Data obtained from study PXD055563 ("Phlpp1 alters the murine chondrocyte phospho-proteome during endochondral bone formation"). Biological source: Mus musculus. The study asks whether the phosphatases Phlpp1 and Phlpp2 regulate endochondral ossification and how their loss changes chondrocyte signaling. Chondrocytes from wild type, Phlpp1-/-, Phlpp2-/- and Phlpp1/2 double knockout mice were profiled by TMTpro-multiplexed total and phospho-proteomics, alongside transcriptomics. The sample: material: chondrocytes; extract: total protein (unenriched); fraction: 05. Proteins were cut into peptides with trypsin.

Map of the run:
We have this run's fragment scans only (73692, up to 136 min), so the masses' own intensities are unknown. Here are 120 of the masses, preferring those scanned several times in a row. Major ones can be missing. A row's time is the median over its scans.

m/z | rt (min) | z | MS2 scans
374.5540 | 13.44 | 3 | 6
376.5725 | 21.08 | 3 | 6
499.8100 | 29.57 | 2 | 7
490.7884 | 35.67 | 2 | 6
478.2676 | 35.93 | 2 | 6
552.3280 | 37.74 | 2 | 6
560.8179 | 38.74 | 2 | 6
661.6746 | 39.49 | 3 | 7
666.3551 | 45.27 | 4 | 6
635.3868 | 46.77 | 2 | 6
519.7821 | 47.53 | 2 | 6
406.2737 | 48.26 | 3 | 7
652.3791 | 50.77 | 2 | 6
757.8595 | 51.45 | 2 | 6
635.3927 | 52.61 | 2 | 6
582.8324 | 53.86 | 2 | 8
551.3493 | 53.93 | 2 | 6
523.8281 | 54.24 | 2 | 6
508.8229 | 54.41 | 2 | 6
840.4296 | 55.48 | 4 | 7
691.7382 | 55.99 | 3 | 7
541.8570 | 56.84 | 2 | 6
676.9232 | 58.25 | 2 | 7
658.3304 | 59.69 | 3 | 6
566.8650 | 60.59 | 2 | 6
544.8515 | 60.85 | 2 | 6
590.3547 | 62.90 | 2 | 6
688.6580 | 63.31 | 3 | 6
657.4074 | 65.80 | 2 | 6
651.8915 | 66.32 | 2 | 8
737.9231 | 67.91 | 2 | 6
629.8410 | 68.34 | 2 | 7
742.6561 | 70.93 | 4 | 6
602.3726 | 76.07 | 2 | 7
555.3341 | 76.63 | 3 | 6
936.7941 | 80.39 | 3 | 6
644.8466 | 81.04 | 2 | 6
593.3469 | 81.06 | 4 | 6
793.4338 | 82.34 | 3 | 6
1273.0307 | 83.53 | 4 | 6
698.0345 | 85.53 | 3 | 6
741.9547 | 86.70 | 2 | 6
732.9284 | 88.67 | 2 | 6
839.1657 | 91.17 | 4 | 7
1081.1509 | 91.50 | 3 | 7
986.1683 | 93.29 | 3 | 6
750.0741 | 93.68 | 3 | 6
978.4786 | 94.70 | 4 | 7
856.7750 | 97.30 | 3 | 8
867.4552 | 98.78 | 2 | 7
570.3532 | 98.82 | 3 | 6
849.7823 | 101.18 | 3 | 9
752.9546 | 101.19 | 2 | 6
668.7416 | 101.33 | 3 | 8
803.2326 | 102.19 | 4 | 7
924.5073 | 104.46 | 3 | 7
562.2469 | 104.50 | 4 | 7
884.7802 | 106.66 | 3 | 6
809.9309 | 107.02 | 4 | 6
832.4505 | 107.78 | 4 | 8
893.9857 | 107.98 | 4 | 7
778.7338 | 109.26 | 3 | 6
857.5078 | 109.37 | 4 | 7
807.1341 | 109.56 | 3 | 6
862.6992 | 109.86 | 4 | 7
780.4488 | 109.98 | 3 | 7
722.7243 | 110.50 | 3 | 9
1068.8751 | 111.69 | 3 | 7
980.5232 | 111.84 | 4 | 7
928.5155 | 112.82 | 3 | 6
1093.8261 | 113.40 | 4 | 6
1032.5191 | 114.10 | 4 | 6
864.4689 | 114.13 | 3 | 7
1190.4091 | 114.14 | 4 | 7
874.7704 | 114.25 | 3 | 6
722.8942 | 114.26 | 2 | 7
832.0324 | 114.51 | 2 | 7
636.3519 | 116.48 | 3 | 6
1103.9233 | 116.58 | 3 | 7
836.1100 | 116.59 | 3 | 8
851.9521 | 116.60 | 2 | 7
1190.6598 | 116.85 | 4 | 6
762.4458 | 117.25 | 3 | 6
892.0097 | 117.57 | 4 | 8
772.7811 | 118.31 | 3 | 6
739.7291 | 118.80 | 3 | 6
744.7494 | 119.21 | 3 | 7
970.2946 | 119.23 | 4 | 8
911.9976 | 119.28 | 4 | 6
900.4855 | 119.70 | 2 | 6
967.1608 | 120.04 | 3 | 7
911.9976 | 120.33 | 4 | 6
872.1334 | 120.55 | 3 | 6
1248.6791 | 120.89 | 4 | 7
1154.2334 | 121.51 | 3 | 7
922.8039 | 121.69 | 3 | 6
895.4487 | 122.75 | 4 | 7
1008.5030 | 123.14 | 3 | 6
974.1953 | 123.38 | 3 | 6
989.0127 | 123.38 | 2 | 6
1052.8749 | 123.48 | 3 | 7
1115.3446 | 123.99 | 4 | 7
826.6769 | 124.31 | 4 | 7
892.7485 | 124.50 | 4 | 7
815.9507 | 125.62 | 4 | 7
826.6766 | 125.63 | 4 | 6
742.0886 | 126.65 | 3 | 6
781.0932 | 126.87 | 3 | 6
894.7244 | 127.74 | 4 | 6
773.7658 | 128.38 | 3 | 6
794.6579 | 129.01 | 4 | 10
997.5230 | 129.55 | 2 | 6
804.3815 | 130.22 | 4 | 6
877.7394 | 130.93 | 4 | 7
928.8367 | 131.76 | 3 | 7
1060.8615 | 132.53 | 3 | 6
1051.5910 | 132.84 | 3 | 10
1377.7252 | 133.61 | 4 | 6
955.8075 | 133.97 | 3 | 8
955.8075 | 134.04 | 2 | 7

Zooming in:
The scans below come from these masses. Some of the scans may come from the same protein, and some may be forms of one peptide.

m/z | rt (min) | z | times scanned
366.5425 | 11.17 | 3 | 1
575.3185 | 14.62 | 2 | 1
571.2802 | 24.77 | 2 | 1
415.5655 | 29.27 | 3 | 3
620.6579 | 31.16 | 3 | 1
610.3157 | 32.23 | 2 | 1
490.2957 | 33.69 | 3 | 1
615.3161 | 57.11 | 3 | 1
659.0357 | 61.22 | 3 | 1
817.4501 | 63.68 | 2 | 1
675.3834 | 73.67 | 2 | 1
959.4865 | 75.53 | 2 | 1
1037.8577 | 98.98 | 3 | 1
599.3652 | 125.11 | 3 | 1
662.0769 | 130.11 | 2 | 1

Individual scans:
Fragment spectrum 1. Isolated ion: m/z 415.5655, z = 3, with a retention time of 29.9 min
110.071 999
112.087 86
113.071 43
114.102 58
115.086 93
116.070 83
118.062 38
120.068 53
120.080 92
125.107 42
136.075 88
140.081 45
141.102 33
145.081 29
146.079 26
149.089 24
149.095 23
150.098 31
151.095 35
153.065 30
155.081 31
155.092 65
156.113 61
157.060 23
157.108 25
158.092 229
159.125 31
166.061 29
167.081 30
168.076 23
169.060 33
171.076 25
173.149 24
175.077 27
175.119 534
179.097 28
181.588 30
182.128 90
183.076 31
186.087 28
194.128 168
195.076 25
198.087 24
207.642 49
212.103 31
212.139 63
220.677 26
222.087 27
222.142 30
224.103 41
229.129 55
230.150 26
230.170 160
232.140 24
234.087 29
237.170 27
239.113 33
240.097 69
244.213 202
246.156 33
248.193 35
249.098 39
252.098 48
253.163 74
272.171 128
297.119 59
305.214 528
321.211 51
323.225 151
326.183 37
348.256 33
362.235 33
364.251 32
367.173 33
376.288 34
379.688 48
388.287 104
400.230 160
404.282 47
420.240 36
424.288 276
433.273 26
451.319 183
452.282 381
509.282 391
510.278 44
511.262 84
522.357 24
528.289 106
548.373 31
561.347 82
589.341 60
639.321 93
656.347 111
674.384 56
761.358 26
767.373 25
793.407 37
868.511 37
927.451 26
Assigned peaks: 175.119 (y1 +R), 272.171 (y2 +P), 400.230 (y4 +GA), 528.289 (y5 +Q), 656.347 (y6 +Q), 793.407 (y7 +H), 452.282 (b1 +(tmtpro)-F), 589.341 (b2 +H), 157.108 (y1-H2O), 158.092 (y1-NH3), 326.183 (y3-NH3), 511.262 (y5-NH3), 639.321 (y6-NH3), 424.288 (a1), 561.347 (a2), 186.087 (int(QG)), 110.071 (immonium H), 112.087 (immonium R-NH3), 120.080 (immonium F), 305.214 (tag ion)
Candidate peptides:
1) (tmtpro)-FHQQGAPR (high)

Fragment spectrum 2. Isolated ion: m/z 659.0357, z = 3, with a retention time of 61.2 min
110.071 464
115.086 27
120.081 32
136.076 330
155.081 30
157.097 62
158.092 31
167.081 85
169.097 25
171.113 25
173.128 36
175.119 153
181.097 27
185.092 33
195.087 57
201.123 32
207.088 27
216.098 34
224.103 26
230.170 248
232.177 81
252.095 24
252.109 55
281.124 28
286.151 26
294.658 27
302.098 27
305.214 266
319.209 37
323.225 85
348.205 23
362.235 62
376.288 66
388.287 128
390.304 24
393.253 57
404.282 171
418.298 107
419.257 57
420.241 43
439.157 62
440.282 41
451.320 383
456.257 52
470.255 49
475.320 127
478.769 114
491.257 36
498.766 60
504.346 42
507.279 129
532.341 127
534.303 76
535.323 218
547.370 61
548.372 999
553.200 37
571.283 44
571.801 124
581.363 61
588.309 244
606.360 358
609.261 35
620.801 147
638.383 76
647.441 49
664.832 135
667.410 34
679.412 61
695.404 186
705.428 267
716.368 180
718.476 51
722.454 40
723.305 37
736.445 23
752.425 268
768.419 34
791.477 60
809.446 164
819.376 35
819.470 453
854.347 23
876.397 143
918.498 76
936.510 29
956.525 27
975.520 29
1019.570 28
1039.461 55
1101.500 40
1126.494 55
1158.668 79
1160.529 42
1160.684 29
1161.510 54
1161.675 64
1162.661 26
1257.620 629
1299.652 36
Assigned peaks: 451.320 (y1 +K(tmtpro)), 548.372 (y2 +P), 647.441 (y3 +V), 718.476 (y4 +A), 1019.570 (y7 +GED), 404.282 (b1 +(tmtpro)-V), 535.323 (b2 +M), 606.360 (b3 +A), 705.428 (b4 +V), 819.470 (b5 +N), 956.525 (b6 +H), 478.769 (b6 2+), 507.279 (b7 2+ +G), 571.801 (b8 2+ +E), 1257.620 (b9 +D), 664.832 (b10 2+ +A), 470.255 (b6-NH3 2+), 498.766 (b7-NH3 2+), 620.801 (b9-NH3 2+), 376.288 (a1), 791.477 (a5), 171.113 (int(AV)), 195.087 (int(HG)), 252.109 (int(NH)), 302.098 (int(GED)), 439.157 (int(HGED)), 110.071 (immonium H), 305.214 (tag ion)
Candidate peptides:
1) (tmtpro)-VMAVNHGEDAVPK(tmtpro) (high)

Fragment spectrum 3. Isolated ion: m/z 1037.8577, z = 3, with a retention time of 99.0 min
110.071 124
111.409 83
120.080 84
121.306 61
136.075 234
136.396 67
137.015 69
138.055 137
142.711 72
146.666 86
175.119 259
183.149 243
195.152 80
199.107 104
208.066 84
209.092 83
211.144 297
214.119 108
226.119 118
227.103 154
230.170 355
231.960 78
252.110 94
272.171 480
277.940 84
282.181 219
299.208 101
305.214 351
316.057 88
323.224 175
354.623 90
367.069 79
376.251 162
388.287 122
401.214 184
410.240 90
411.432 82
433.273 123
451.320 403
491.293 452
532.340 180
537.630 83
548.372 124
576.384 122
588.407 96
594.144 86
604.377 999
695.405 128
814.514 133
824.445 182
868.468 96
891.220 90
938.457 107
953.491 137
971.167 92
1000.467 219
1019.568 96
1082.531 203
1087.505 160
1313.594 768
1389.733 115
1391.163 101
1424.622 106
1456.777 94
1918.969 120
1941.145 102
Assigned peaks: 175.119 (y1 +R), 272.171 (y2 +P), 401.214 (y3 +E), 1000.467 (y10), 1087.505 (y11 +S), 1313.594 (y13 +PE), 491.293 (b1 +(tmtpro)-W), 604.377 (b2 +I), 814.514 (b4 +PL), 1389.733 (b10), 1424.622 (y14-NH3), 576.384 (a2), 282.181 (int(APL)), 410.240 (int(QAPL)), 305.214 (tag ion)
Candidate peptides:
1) (tmtpro)-WIPLSSDSQAPLAQPESPTASAGDEPR (fairly high)

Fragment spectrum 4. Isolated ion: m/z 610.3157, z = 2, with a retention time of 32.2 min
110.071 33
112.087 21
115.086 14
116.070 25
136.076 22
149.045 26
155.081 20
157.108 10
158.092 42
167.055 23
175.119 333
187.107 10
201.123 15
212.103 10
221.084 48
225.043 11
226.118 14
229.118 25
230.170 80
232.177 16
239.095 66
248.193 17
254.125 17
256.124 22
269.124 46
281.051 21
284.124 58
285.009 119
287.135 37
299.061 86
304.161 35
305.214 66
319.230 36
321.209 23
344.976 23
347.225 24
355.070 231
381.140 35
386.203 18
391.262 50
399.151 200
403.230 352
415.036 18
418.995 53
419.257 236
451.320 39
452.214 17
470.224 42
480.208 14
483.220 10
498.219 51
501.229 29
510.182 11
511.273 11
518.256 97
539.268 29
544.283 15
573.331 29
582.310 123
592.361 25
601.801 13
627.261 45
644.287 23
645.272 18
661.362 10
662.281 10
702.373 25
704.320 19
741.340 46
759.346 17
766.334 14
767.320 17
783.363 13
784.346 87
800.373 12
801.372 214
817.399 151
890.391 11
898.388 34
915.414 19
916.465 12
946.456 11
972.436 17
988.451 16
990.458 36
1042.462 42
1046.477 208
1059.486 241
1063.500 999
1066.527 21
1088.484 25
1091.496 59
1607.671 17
Assigned peaks: 175.119 (y1 +R), 304.161 (y2 +E), 403.230 (y3 +V), 518.256 (y4 +D), 704.320 (y6 +GE), 801.372 (y7 +P), 419.257 (b1 +(tmtpro)-N), 573.331 (b3 +PG), 702.373 (b4 +E), 817.399 (b5 +D), 916.465 (b6 +V), 157.108 (y1-H2O), 158.092 (y1-NH3), 287.135 (y2-NH3), 386.203 (y3-NH3), 501.229 (y4-NH3), 783.363 (y7-H2O), 784.346 (y7-NH3), 800.373 (b5-NH3), 391.262 (a1), 601.801 (p-NH3 2+), 284.124 (int(PGE)), 399.151 (int(PGED)), 498.219 (int(PGEDV)), 627.261 (int(PGEDVE)), 112.087 (immonium R-NH3), 305.214 (tag ion)
Candidate peptides:
1) (tmtpro)-NPGEDVER (high)

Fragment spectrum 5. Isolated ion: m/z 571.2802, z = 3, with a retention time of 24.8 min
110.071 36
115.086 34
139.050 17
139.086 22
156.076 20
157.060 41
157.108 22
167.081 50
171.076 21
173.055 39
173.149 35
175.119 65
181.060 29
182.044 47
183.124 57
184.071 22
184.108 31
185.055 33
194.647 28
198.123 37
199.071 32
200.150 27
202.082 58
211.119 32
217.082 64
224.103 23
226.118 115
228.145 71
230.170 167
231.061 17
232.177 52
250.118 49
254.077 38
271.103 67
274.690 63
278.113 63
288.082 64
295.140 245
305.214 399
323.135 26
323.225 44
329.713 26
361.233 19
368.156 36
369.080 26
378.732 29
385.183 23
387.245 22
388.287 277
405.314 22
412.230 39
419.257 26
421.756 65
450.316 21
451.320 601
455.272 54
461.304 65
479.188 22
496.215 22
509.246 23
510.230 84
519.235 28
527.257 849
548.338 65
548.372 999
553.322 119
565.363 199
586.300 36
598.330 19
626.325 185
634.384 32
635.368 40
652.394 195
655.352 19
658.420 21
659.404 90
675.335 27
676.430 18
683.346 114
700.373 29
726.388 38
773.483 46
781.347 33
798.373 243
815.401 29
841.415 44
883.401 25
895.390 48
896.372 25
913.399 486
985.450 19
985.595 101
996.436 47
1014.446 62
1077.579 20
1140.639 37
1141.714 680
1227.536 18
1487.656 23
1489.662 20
Assigned peaks: 451.320 (y1 +K(tmtpro)), 565.363 (y2 +N), 652.394 (y3 +S), 228.145 (b2 +RA), 412.230 (b4 +PS), 527.257 (b5 +D), 626.325 (b6 +V), 683.346 (b7 +G), 798.373 (b8 +D), 913.399 (b9 +D), 548.338 (y2-NH3), 634.384 (y3-H2O), 635.368 (y3-NH3), 211.119 (b2-NH3), 509.246 (b5-H2O), 510.230 (b5-NH3), 781.347 (b8-NH3), 895.390 (b9-H2O), 896.372 (b9-NH3), 996.436 (b10-CH4SO), 200.150 (a2), 598.330 (a6), 655.352 (a7), 288.082 (int(GDD)), 305.214 (tag ion)
Candidate peptides:
1) RAPSDVGDDM(ox)SNK(tmtpro) (high)

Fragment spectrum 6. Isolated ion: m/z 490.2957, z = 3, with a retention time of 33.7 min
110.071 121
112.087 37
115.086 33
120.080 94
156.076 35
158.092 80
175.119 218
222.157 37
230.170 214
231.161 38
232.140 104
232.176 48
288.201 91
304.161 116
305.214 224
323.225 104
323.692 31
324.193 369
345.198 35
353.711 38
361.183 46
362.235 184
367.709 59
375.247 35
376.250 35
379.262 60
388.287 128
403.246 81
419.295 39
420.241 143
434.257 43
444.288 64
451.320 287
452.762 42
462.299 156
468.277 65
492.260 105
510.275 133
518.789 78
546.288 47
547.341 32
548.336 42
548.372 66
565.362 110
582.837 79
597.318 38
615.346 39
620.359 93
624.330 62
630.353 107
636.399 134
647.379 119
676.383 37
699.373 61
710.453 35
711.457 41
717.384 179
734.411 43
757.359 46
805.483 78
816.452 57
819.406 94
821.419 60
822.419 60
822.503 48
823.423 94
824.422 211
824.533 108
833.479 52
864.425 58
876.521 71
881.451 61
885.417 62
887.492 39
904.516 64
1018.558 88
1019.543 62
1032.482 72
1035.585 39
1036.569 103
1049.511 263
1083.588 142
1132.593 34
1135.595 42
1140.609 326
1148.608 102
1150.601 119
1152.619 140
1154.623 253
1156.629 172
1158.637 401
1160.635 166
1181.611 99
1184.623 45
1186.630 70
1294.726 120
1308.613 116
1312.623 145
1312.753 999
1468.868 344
Assigned peaks: 451.320 (y1 +K(tmtpro)), 565.362 (y2 +N), 636.399 (y3 +A), 822.503 (y5 +SV), 231.161 (b1 2+ +(tmtpro)-R), 647.379 (b3 +AD), 324.193 (b3 2+), 734.411 (b4 +S), 367.709 (b4 2+), 833.479 (b5 +V), 904.516 (b6 +A), 452.762 (b6 2+), 1018.558 (b7 +N), 548.336 (y2-NH3), 630.353 (b3-NH3), 717.384 (b4-NH3), 816.452 (b5-NH3), 887.492 (b6-NH3), 805.483 (a5), 876.521 (a6), 1468.868 (p), 112.087 (immonium R-NH3), 305.214 (tag ion)
Candidate peptides:
1) (tmtpro)-RADSVANK(tmtpro) (high)

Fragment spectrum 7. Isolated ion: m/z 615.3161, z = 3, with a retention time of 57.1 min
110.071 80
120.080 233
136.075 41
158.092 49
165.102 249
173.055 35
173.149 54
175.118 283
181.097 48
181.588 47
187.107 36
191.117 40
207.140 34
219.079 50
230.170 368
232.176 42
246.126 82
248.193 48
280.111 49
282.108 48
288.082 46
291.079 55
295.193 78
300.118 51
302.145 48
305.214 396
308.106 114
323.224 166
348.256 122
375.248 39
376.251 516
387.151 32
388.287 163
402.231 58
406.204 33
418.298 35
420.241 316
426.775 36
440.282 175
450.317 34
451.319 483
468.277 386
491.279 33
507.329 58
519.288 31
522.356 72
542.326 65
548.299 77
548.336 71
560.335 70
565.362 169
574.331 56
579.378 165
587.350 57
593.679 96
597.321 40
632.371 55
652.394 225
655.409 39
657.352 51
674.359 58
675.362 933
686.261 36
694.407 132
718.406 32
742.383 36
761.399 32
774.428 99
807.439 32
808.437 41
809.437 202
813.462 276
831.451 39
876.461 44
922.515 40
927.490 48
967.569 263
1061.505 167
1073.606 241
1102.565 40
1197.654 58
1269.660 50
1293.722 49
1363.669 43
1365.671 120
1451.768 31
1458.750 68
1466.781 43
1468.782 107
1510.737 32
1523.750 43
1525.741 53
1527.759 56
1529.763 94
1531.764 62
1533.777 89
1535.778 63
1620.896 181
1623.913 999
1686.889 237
Compared with scan 5, the neutral mass is about 132.11 Da heavier. Shared peaks include scan 5's y1, y2 and y3.
Assigned peaks: 451.319 (y1 +K(tmtpro)), 565.362 (y2 +N), 652.394 (y3 +S), 376.251 (b1 +(tmtpro)-A), 560.335 (b3 +PS), 675.362 (b4 +D), 774.428 (b5 +V), 831.451 (b6 +G), 1061.505 (b8 +DD), 548.336 (y2-NH3), 542.326 (b3-H2O), 657.352 (b4-H2O), 348.256 (a1), 282.108 (int(PSD-H2O)), 288.082 (int(GDD)), 300.118 (int(PSD)), 387.151 (int(DVGD)), 305.214 (tag ion)
Candidate peptides:
1) (tmtpro)-APSDVGDDMSNK(tmtpro) (high)

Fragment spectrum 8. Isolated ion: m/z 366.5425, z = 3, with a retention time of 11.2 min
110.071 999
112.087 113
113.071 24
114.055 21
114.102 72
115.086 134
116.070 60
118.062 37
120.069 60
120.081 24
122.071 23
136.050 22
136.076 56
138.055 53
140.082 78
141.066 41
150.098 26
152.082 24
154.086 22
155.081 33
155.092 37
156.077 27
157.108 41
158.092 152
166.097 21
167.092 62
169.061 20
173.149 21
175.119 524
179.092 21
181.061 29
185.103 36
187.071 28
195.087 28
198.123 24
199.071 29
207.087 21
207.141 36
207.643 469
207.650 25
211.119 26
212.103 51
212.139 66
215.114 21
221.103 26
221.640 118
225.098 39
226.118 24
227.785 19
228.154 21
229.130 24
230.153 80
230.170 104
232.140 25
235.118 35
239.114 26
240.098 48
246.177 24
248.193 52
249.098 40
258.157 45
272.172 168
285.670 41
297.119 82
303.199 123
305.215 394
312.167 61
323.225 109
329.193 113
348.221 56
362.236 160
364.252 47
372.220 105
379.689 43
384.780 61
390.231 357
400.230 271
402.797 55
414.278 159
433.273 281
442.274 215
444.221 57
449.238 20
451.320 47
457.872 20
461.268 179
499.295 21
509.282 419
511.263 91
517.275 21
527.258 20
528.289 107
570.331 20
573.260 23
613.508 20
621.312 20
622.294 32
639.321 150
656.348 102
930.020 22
Against scan 1, this peptide measures about 147.07 Da lighter. Recurring here: that scan's y1, y2, y4, y5 and y6. Moved by the same mass: that scan's b2 to 442.274 (b1 here).
Assigned peaks: 175.119 (y1 +R), 272.172 (y2 +P), 400.230 (y4 +GA), 528.289 (y5 +Q), 656.348 (y6 +Q), 442.274 (b1 +(tmtpro)-H), 221.640 (b1 2+), 570.331 (b2 +Q), 285.670 (b2 2+), 157.108 (y1-H2O), 158.092 (y1-NH3), 511.263 (y5-NH3), 639.321 (y6-NH3), 414.278 (a1), 226.118 (int(GAP)), 110.071 (immonium H), 112.087 (immonium R-NH3), 305.215 (tag ion)
Candidate peptides:
1) (tmtpro)-HQQGAPR (fairly high)

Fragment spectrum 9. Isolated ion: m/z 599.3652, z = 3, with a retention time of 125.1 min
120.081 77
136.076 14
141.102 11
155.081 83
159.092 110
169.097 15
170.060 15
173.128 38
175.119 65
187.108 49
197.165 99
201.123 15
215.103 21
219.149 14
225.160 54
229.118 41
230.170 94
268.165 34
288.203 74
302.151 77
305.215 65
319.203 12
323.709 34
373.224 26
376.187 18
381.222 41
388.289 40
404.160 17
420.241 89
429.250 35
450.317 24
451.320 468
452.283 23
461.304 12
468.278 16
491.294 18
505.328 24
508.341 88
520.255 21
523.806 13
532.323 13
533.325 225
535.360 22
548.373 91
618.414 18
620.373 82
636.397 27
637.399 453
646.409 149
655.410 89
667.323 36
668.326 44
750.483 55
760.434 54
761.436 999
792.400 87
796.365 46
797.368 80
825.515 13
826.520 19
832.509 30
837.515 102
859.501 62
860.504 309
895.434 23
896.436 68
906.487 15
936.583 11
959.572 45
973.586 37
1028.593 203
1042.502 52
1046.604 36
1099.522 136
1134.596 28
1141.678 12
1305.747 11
Assigned peaks: 451.320 (y1 +K(tmtpro)), 637.399 (y2 +W), 319.203 (y2 2+), 750.483 (y3 +L), 837.515 (y4 +S), 936.583 (y5 +V), 420.241 (b1 +(tmtpro)-D), 533.325 (b2 +L), 646.409 (b3 +I), 761.436 (b4 +D), 860.504 (b5 +V), 959.572 (b6 +V), 1046.604 (b7 +S), 620.373 (y2-NH3), 1028.593 (b7-H2O), 1141.678 (b8-H2O), 505.328 (a2), 618.414 (a3), 832.509 (a5), 169.097 (int(VS-H2O)), 173.128 (int(SL-CO)), 187.108 (int(VS)), 201.123 (int(SL)), 215.103 (int(DV)), 229.118 (int(ID)), 159.092 (immonium W), 305.215 (tag ion)
Candidate peptides:
1) (tmtpro)-DLIDVVSLWK(tmtpro) (high)

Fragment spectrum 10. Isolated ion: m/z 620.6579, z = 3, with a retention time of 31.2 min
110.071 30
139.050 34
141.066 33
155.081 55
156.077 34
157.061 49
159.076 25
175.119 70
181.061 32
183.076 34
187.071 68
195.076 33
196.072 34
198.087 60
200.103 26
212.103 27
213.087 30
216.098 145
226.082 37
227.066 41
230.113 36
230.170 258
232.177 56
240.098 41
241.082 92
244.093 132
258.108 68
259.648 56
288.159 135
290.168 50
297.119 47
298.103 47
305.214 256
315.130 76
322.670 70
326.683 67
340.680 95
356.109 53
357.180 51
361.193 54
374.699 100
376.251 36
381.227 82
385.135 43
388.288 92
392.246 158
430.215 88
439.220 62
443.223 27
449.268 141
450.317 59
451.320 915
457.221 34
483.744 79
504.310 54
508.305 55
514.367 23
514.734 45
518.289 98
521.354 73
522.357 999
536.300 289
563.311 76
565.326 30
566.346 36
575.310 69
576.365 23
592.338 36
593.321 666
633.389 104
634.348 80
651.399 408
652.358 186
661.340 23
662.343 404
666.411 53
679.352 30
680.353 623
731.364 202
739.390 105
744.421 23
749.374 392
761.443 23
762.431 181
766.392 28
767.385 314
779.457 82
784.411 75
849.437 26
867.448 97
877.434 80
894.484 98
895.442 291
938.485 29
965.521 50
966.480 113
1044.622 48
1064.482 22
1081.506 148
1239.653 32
Assigned peaks: 451.320 (y1 +K(tmtpro)), 522.357 (y2 +A), 651.399 (y3 +E), 779.457 (y4 +Q), 894.484 (y5 +D), 965.521 (y6 +A), 392.246 (b1 +(tmtpro)-S), 449.268 (b2 +G), 536.300 (b3 +S), 593.321 (b4 +G), 680.353 (b5 +S), 767.385 (b6 +S), 895.442 (b7 +Q), 966.480 (b8 +A), 1081.506 (b9 +D), 633.389 (y3-H2O), 761.443 (y4-H2O), 762.431 (y4-NH3), 381.227 (y4-H2O 2+), 518.289 (b3-H2O), 575.310 (b4-H2O), 662.343 (b5-H2O), 749.374 (b6-H2O), 877.434 (b7-H2O), 1064.482 (b9-NH3), 508.305 (a3), 565.326 (a4), 652.358 (a5), 739.390 (a6), 867.448 (a7), 938.485 (a8), 159.076 (int(AD-CO)), 187.071 (int(AD)), 198.087 (int(SQ-H2O)), 200.103 (int(QA)), 216.098 (int(SQ)), 230.113 (int(QE-CO)), 240.098 (int(QE-H2O)), 244.093 (int(DQ)), 258.108 (int(QE)), 315.130 (int(QAD)), 305.214 (tag ion)
Candidate peptides:
1) (tmtpro)-SGSGSSQADQEAK(tmtpro) (high)

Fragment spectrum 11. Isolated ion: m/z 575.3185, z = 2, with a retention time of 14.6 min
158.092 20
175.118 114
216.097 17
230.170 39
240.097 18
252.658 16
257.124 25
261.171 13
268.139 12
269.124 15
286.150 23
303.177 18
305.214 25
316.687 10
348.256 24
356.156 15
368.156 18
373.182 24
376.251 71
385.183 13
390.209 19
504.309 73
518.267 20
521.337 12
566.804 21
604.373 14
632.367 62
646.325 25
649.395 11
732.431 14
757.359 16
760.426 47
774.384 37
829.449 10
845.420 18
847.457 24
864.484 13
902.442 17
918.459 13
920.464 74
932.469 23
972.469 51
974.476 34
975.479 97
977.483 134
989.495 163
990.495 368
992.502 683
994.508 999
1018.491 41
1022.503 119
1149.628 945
Assigned peaks: 175.118 (y1 +R), 303.177 (y2 +Q), 390.209 (y3 +S), 518.267 (y4 +Q), 646.325 (y5 +Q), 774.384 (y6 +Q), 376.251 (b1 +(tmtpro)-A), 504.309 (b2 +Q), 632.367 (b3 +Q), 760.426 (b4 +Q), 847.457 (b5 +S), 158.092 (y1-NH3), 286.150 (y2-NH3), 373.182 (y3-NH3), 757.359 (y6-NH3), 829.449 (b5-H2O), 348.256 (a1), 604.373 (a3), 732.431 (a4), 566.804 (p-NH3 2+), 1149.628 (p), 305.214 (tag ion)
Candidate peptides:
1) (tmtpro)-AQQQSQR (fairly high)

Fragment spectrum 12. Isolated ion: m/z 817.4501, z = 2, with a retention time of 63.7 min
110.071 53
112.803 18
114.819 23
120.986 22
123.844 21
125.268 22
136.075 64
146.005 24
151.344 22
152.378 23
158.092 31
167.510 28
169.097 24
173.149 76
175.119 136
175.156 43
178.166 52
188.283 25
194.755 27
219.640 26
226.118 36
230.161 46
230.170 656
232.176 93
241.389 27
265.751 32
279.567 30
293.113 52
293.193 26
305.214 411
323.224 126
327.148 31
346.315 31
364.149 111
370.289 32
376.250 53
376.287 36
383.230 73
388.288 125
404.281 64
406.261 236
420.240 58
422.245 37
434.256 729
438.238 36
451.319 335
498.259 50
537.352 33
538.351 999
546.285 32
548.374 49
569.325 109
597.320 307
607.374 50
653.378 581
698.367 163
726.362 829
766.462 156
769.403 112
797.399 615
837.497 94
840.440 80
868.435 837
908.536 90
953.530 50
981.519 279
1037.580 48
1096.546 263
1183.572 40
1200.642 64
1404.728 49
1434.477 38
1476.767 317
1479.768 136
Assigned peaks: 451.319 (y1 +K(tmtpro)), 538.351 (y2 +S), 653.378 (y3 +N(deam)), 766.462 (y4 +L), 837.497 (y5 +A), 908.536 (y6 +A), 1037.580 (y7 +E), 1200.642 (y8 +Y), 434.256 (b1 +(tmtpro)-E), 597.320 (b2 +Y), 726.362 (b3 +E), 797.399 (b4 +A), 868.435 (b5 +A), 981.519 (b6 +L), 1096.546 (b7 +N(deam)), 1183.572 (b8 +S), 406.261 (a1), 569.325 (a2), 698.367 (a3), 769.403 (a4), 840.440 (a5), 953.530 (a6), 293.113 (int(YE)), 364.149 (int(YEA)), 136.075 (immonium Y), 305.214 (tag ion)
Candidate peptides:
1) (tmtpro)-EYEAALN(deam)SK(tmtpro) (high)

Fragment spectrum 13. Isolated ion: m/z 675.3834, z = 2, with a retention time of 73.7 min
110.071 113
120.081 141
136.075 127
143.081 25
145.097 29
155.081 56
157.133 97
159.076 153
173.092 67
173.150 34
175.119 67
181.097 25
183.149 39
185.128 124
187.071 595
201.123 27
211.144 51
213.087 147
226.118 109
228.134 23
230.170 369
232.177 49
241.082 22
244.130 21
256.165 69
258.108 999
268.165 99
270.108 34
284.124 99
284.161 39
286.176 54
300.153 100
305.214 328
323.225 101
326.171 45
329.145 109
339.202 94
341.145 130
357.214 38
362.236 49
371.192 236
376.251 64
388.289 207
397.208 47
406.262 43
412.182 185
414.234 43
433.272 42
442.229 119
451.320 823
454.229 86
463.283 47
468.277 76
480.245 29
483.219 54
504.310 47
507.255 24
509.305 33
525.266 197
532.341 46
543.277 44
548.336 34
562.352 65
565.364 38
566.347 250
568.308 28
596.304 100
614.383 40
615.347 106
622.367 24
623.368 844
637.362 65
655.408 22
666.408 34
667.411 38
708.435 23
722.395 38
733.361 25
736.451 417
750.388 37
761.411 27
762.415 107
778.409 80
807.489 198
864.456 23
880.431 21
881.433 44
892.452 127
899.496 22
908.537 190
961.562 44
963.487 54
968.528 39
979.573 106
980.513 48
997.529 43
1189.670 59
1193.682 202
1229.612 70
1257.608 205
Assigned peaks: 451.320 (y1 +K(tmtpro)), 566.347 (y2 +D), 623.368 (y3 +G), 736.451 (y4 +L), 807.489 (y5 +A), 908.537 (y6 +T), 979.573 (y7 +A), 187.071 (b2 +DA), 258.108 (b3 +A), 371.192 (b4 +L), 442.229 (b5 +A), 543.277 (b6 +T), 548.336 (y2-H2O), 961.562 (y7-H2O), 525.266 (b6-H2O), 596.304 (b7-H2O), 881.433 (b10-H2O), 159.076 (a2), 414.234 (a5), 143.081 (int(AA)), 145.097 (int(AT-CO)), 155.081 (int(AT-H2O)), 157.133 (int(AL-CO)), 173.092 (int(AT)), 185.128 (int(AL)), 226.118 (int(ATA-H2O)), 244.130 (int(ATA)), 256.165 (int(AAL)), 268.165 (int(LAT-H2O)), 286.176 (int(LAT)), 357.214 (int(ALAT)), 305.214 (tag ion)
Candidate peptides:
1) DAALATALGDK(tmtpro) (high)

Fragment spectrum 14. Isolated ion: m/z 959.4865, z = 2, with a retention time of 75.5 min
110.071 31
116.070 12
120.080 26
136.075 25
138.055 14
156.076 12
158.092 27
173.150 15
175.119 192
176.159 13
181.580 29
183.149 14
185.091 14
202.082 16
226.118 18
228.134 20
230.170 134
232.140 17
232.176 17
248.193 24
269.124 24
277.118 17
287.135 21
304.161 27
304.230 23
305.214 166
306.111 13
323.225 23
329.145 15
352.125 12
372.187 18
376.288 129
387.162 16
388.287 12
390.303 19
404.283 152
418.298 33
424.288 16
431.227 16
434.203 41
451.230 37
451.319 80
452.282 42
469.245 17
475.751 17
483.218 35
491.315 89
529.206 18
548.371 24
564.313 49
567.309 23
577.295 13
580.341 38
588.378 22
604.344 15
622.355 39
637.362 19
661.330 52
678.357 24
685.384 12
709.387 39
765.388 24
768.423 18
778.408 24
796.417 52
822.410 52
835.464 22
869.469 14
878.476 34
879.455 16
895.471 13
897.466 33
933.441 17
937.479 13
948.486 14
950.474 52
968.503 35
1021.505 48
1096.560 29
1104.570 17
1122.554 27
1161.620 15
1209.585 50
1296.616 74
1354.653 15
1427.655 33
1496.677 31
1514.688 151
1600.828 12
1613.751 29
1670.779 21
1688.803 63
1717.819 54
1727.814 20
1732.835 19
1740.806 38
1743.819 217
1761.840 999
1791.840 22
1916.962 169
Assigned peaks: 175.119 (y1 +R), 304.161 (y2 +E), 451.230 (y3 +F), 564.313 (y4 +I), 678.357 (y5 +N), 765.388 (y6 +S), 822.410 (y7 +G), 950.474 (y8 +Q), 1021.505 (y9 +A), 1122.554 (y10 +T), 1209.585 (y11 +S), 1296.616 (y12 +S), 1427.655 (y13 +M), 1514.688 (y14 +S), 404.283 (b1 +(tmtpro)-V), 491.315 (b2 +S), 622.355 (b3 +M), 709.387 (b4 +S), 796.417 (b5 +S), 897.466 (b6 +T), 968.503 (b7 +A), 1096.560 (b8 +Q), 1354.653 (b11 +GSN), 158.092 (y1-NH3), 287.135 (y2-NH3), 434.203 (y3-NH3), 661.330 (y5-NH3), 933.441 (y8-NH3), 1496.677 (y14-H2O), 604.344 (b3-H2O), 778.408 (b5-H2O), 879.455 (b6-H2O), 376.288 (a1), 768.423 (a5), 869.469 (a6), 306.111 (int(SMS)), 372.187 (int(GSNI)), 387.162 (int(QGSN)), 120.080 (immonium F), 305.214 (tag ion)
Candidate peptides:
1) (tmtpro)-VSMSSTAQGSNIFER (high)

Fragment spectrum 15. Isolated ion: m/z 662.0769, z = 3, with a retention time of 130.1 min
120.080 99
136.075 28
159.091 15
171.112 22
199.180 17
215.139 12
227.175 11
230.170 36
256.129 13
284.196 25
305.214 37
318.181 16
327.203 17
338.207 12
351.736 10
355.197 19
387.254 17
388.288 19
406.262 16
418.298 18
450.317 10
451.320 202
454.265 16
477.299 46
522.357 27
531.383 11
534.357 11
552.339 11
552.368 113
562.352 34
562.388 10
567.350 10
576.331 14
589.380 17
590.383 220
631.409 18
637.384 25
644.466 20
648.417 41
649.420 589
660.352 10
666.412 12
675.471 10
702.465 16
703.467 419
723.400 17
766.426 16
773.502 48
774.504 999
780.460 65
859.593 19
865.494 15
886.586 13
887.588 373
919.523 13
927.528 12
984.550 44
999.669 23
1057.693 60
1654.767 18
Assigned peaks: 451.320 (y1 +K(tmtpro)), 552.368 (y2 +T), 649.420 (y3 +P), 780.460 (y4 +M), 927.528 (y5 +F), 984.550 (y6 +G), 406.262 (b1 +(tmtpro)-T), 477.299 (b2 +A), 590.383 (b3 +L), 703.467 (b4 +L), 774.504 (b5 +A), 887.588 (b6 +I), 1057.693 (b8 +IG), 534.357 (y2-H2O), 631.409 (y3-H2O), 562.388 (a3), 675.471 (a4), 859.593 (a6), 171.112 (int(IG)), 199.180 (int(LL-CO)), 227.175 (int(LL)), 284.196 (int(IIG)), 318.181 (int(IGF)), 120.080 (immonium F), 305.214 (tag ion)
Candidate peptides:
1) (tmtpro)-TALLAIIGFMPTK(tmtpro) (high)

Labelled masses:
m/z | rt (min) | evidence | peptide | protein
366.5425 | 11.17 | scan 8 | (tmtpro)-HQQGAPR | Lmnb1
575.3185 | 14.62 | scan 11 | (tmtpro)-AQQQSQR | Ube2j1
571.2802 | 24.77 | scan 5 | RAPSDVGDDM(ox)SNK(tmtpro) | Sdc4
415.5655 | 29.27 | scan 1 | (tmtpro)-FHQQGAPR | Lmnb1
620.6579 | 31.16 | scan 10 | (tmtpro)-SGSGSSQADQEAK(tmtpro) | Ube2j1
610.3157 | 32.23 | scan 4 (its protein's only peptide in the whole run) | (tmtpro)-NPGEDVER | Ddx55 (rests on one peptide)
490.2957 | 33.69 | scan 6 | (tmtpro)-RADSVANK(tmtpro) | Otud7b (or a close relative)
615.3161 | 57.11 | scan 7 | (tmtpro)-APSDVGDDMSNK(tmtpro) | Sdc4
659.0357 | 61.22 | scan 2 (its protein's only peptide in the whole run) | (tmtpro)-VMAVNHGEDAVPK(tmtpro) | Avl9 (rests on one peptide)
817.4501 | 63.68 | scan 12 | (tmtpro)-EYEAALN(deam)SK(tmtpro) | Lmnb1
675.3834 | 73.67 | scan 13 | DAALATALGDK(tmtpro) | Lmnb1
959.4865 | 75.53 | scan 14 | (tmtpro)-VSMSSTAQGSNIFER | Sdc4
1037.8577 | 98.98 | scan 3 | (tmtpro)-WIPLSSDSQAPLAQPESPTASAGDEPR | Otud7b
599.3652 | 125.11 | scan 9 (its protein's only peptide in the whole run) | (tmtpro)-DLIDVVSLWK(tmtpro) | Fbxo6 (rests on one peptide)
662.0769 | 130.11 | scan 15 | (tmtpro)-TALLAIIGFMPTK(tmtpro) | Ube2j1

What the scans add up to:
- Scans 1, 8, 12 and 13: 4 peptides of Lamin-B1 (Lmnb1, P14733). These scans cover residues 138-157 and 572-579 of its 588 residues.
- Scans 3 and 6: 2 peptides of OTU domain-containing protein 7B (Otud7b, B2RUR8). These scans cover residues 433-459 and 498-505 of its 840 residues. 1 of the peptides could also come from a close relative.
- Scans 5, 7 and 14: 3 peptides of Syndecan-4 (Sdc4, O35988). These scans cover residues 116-143 of its 198 residues.
- Scans 10, 11 and 15: 3 peptides of Ubiquitin-conjugating enzyme E2 J1 (Ube2j1, Q9JJZ4). These scans cover residues 110-122, 165-177 and 257-263 of its 318 residues.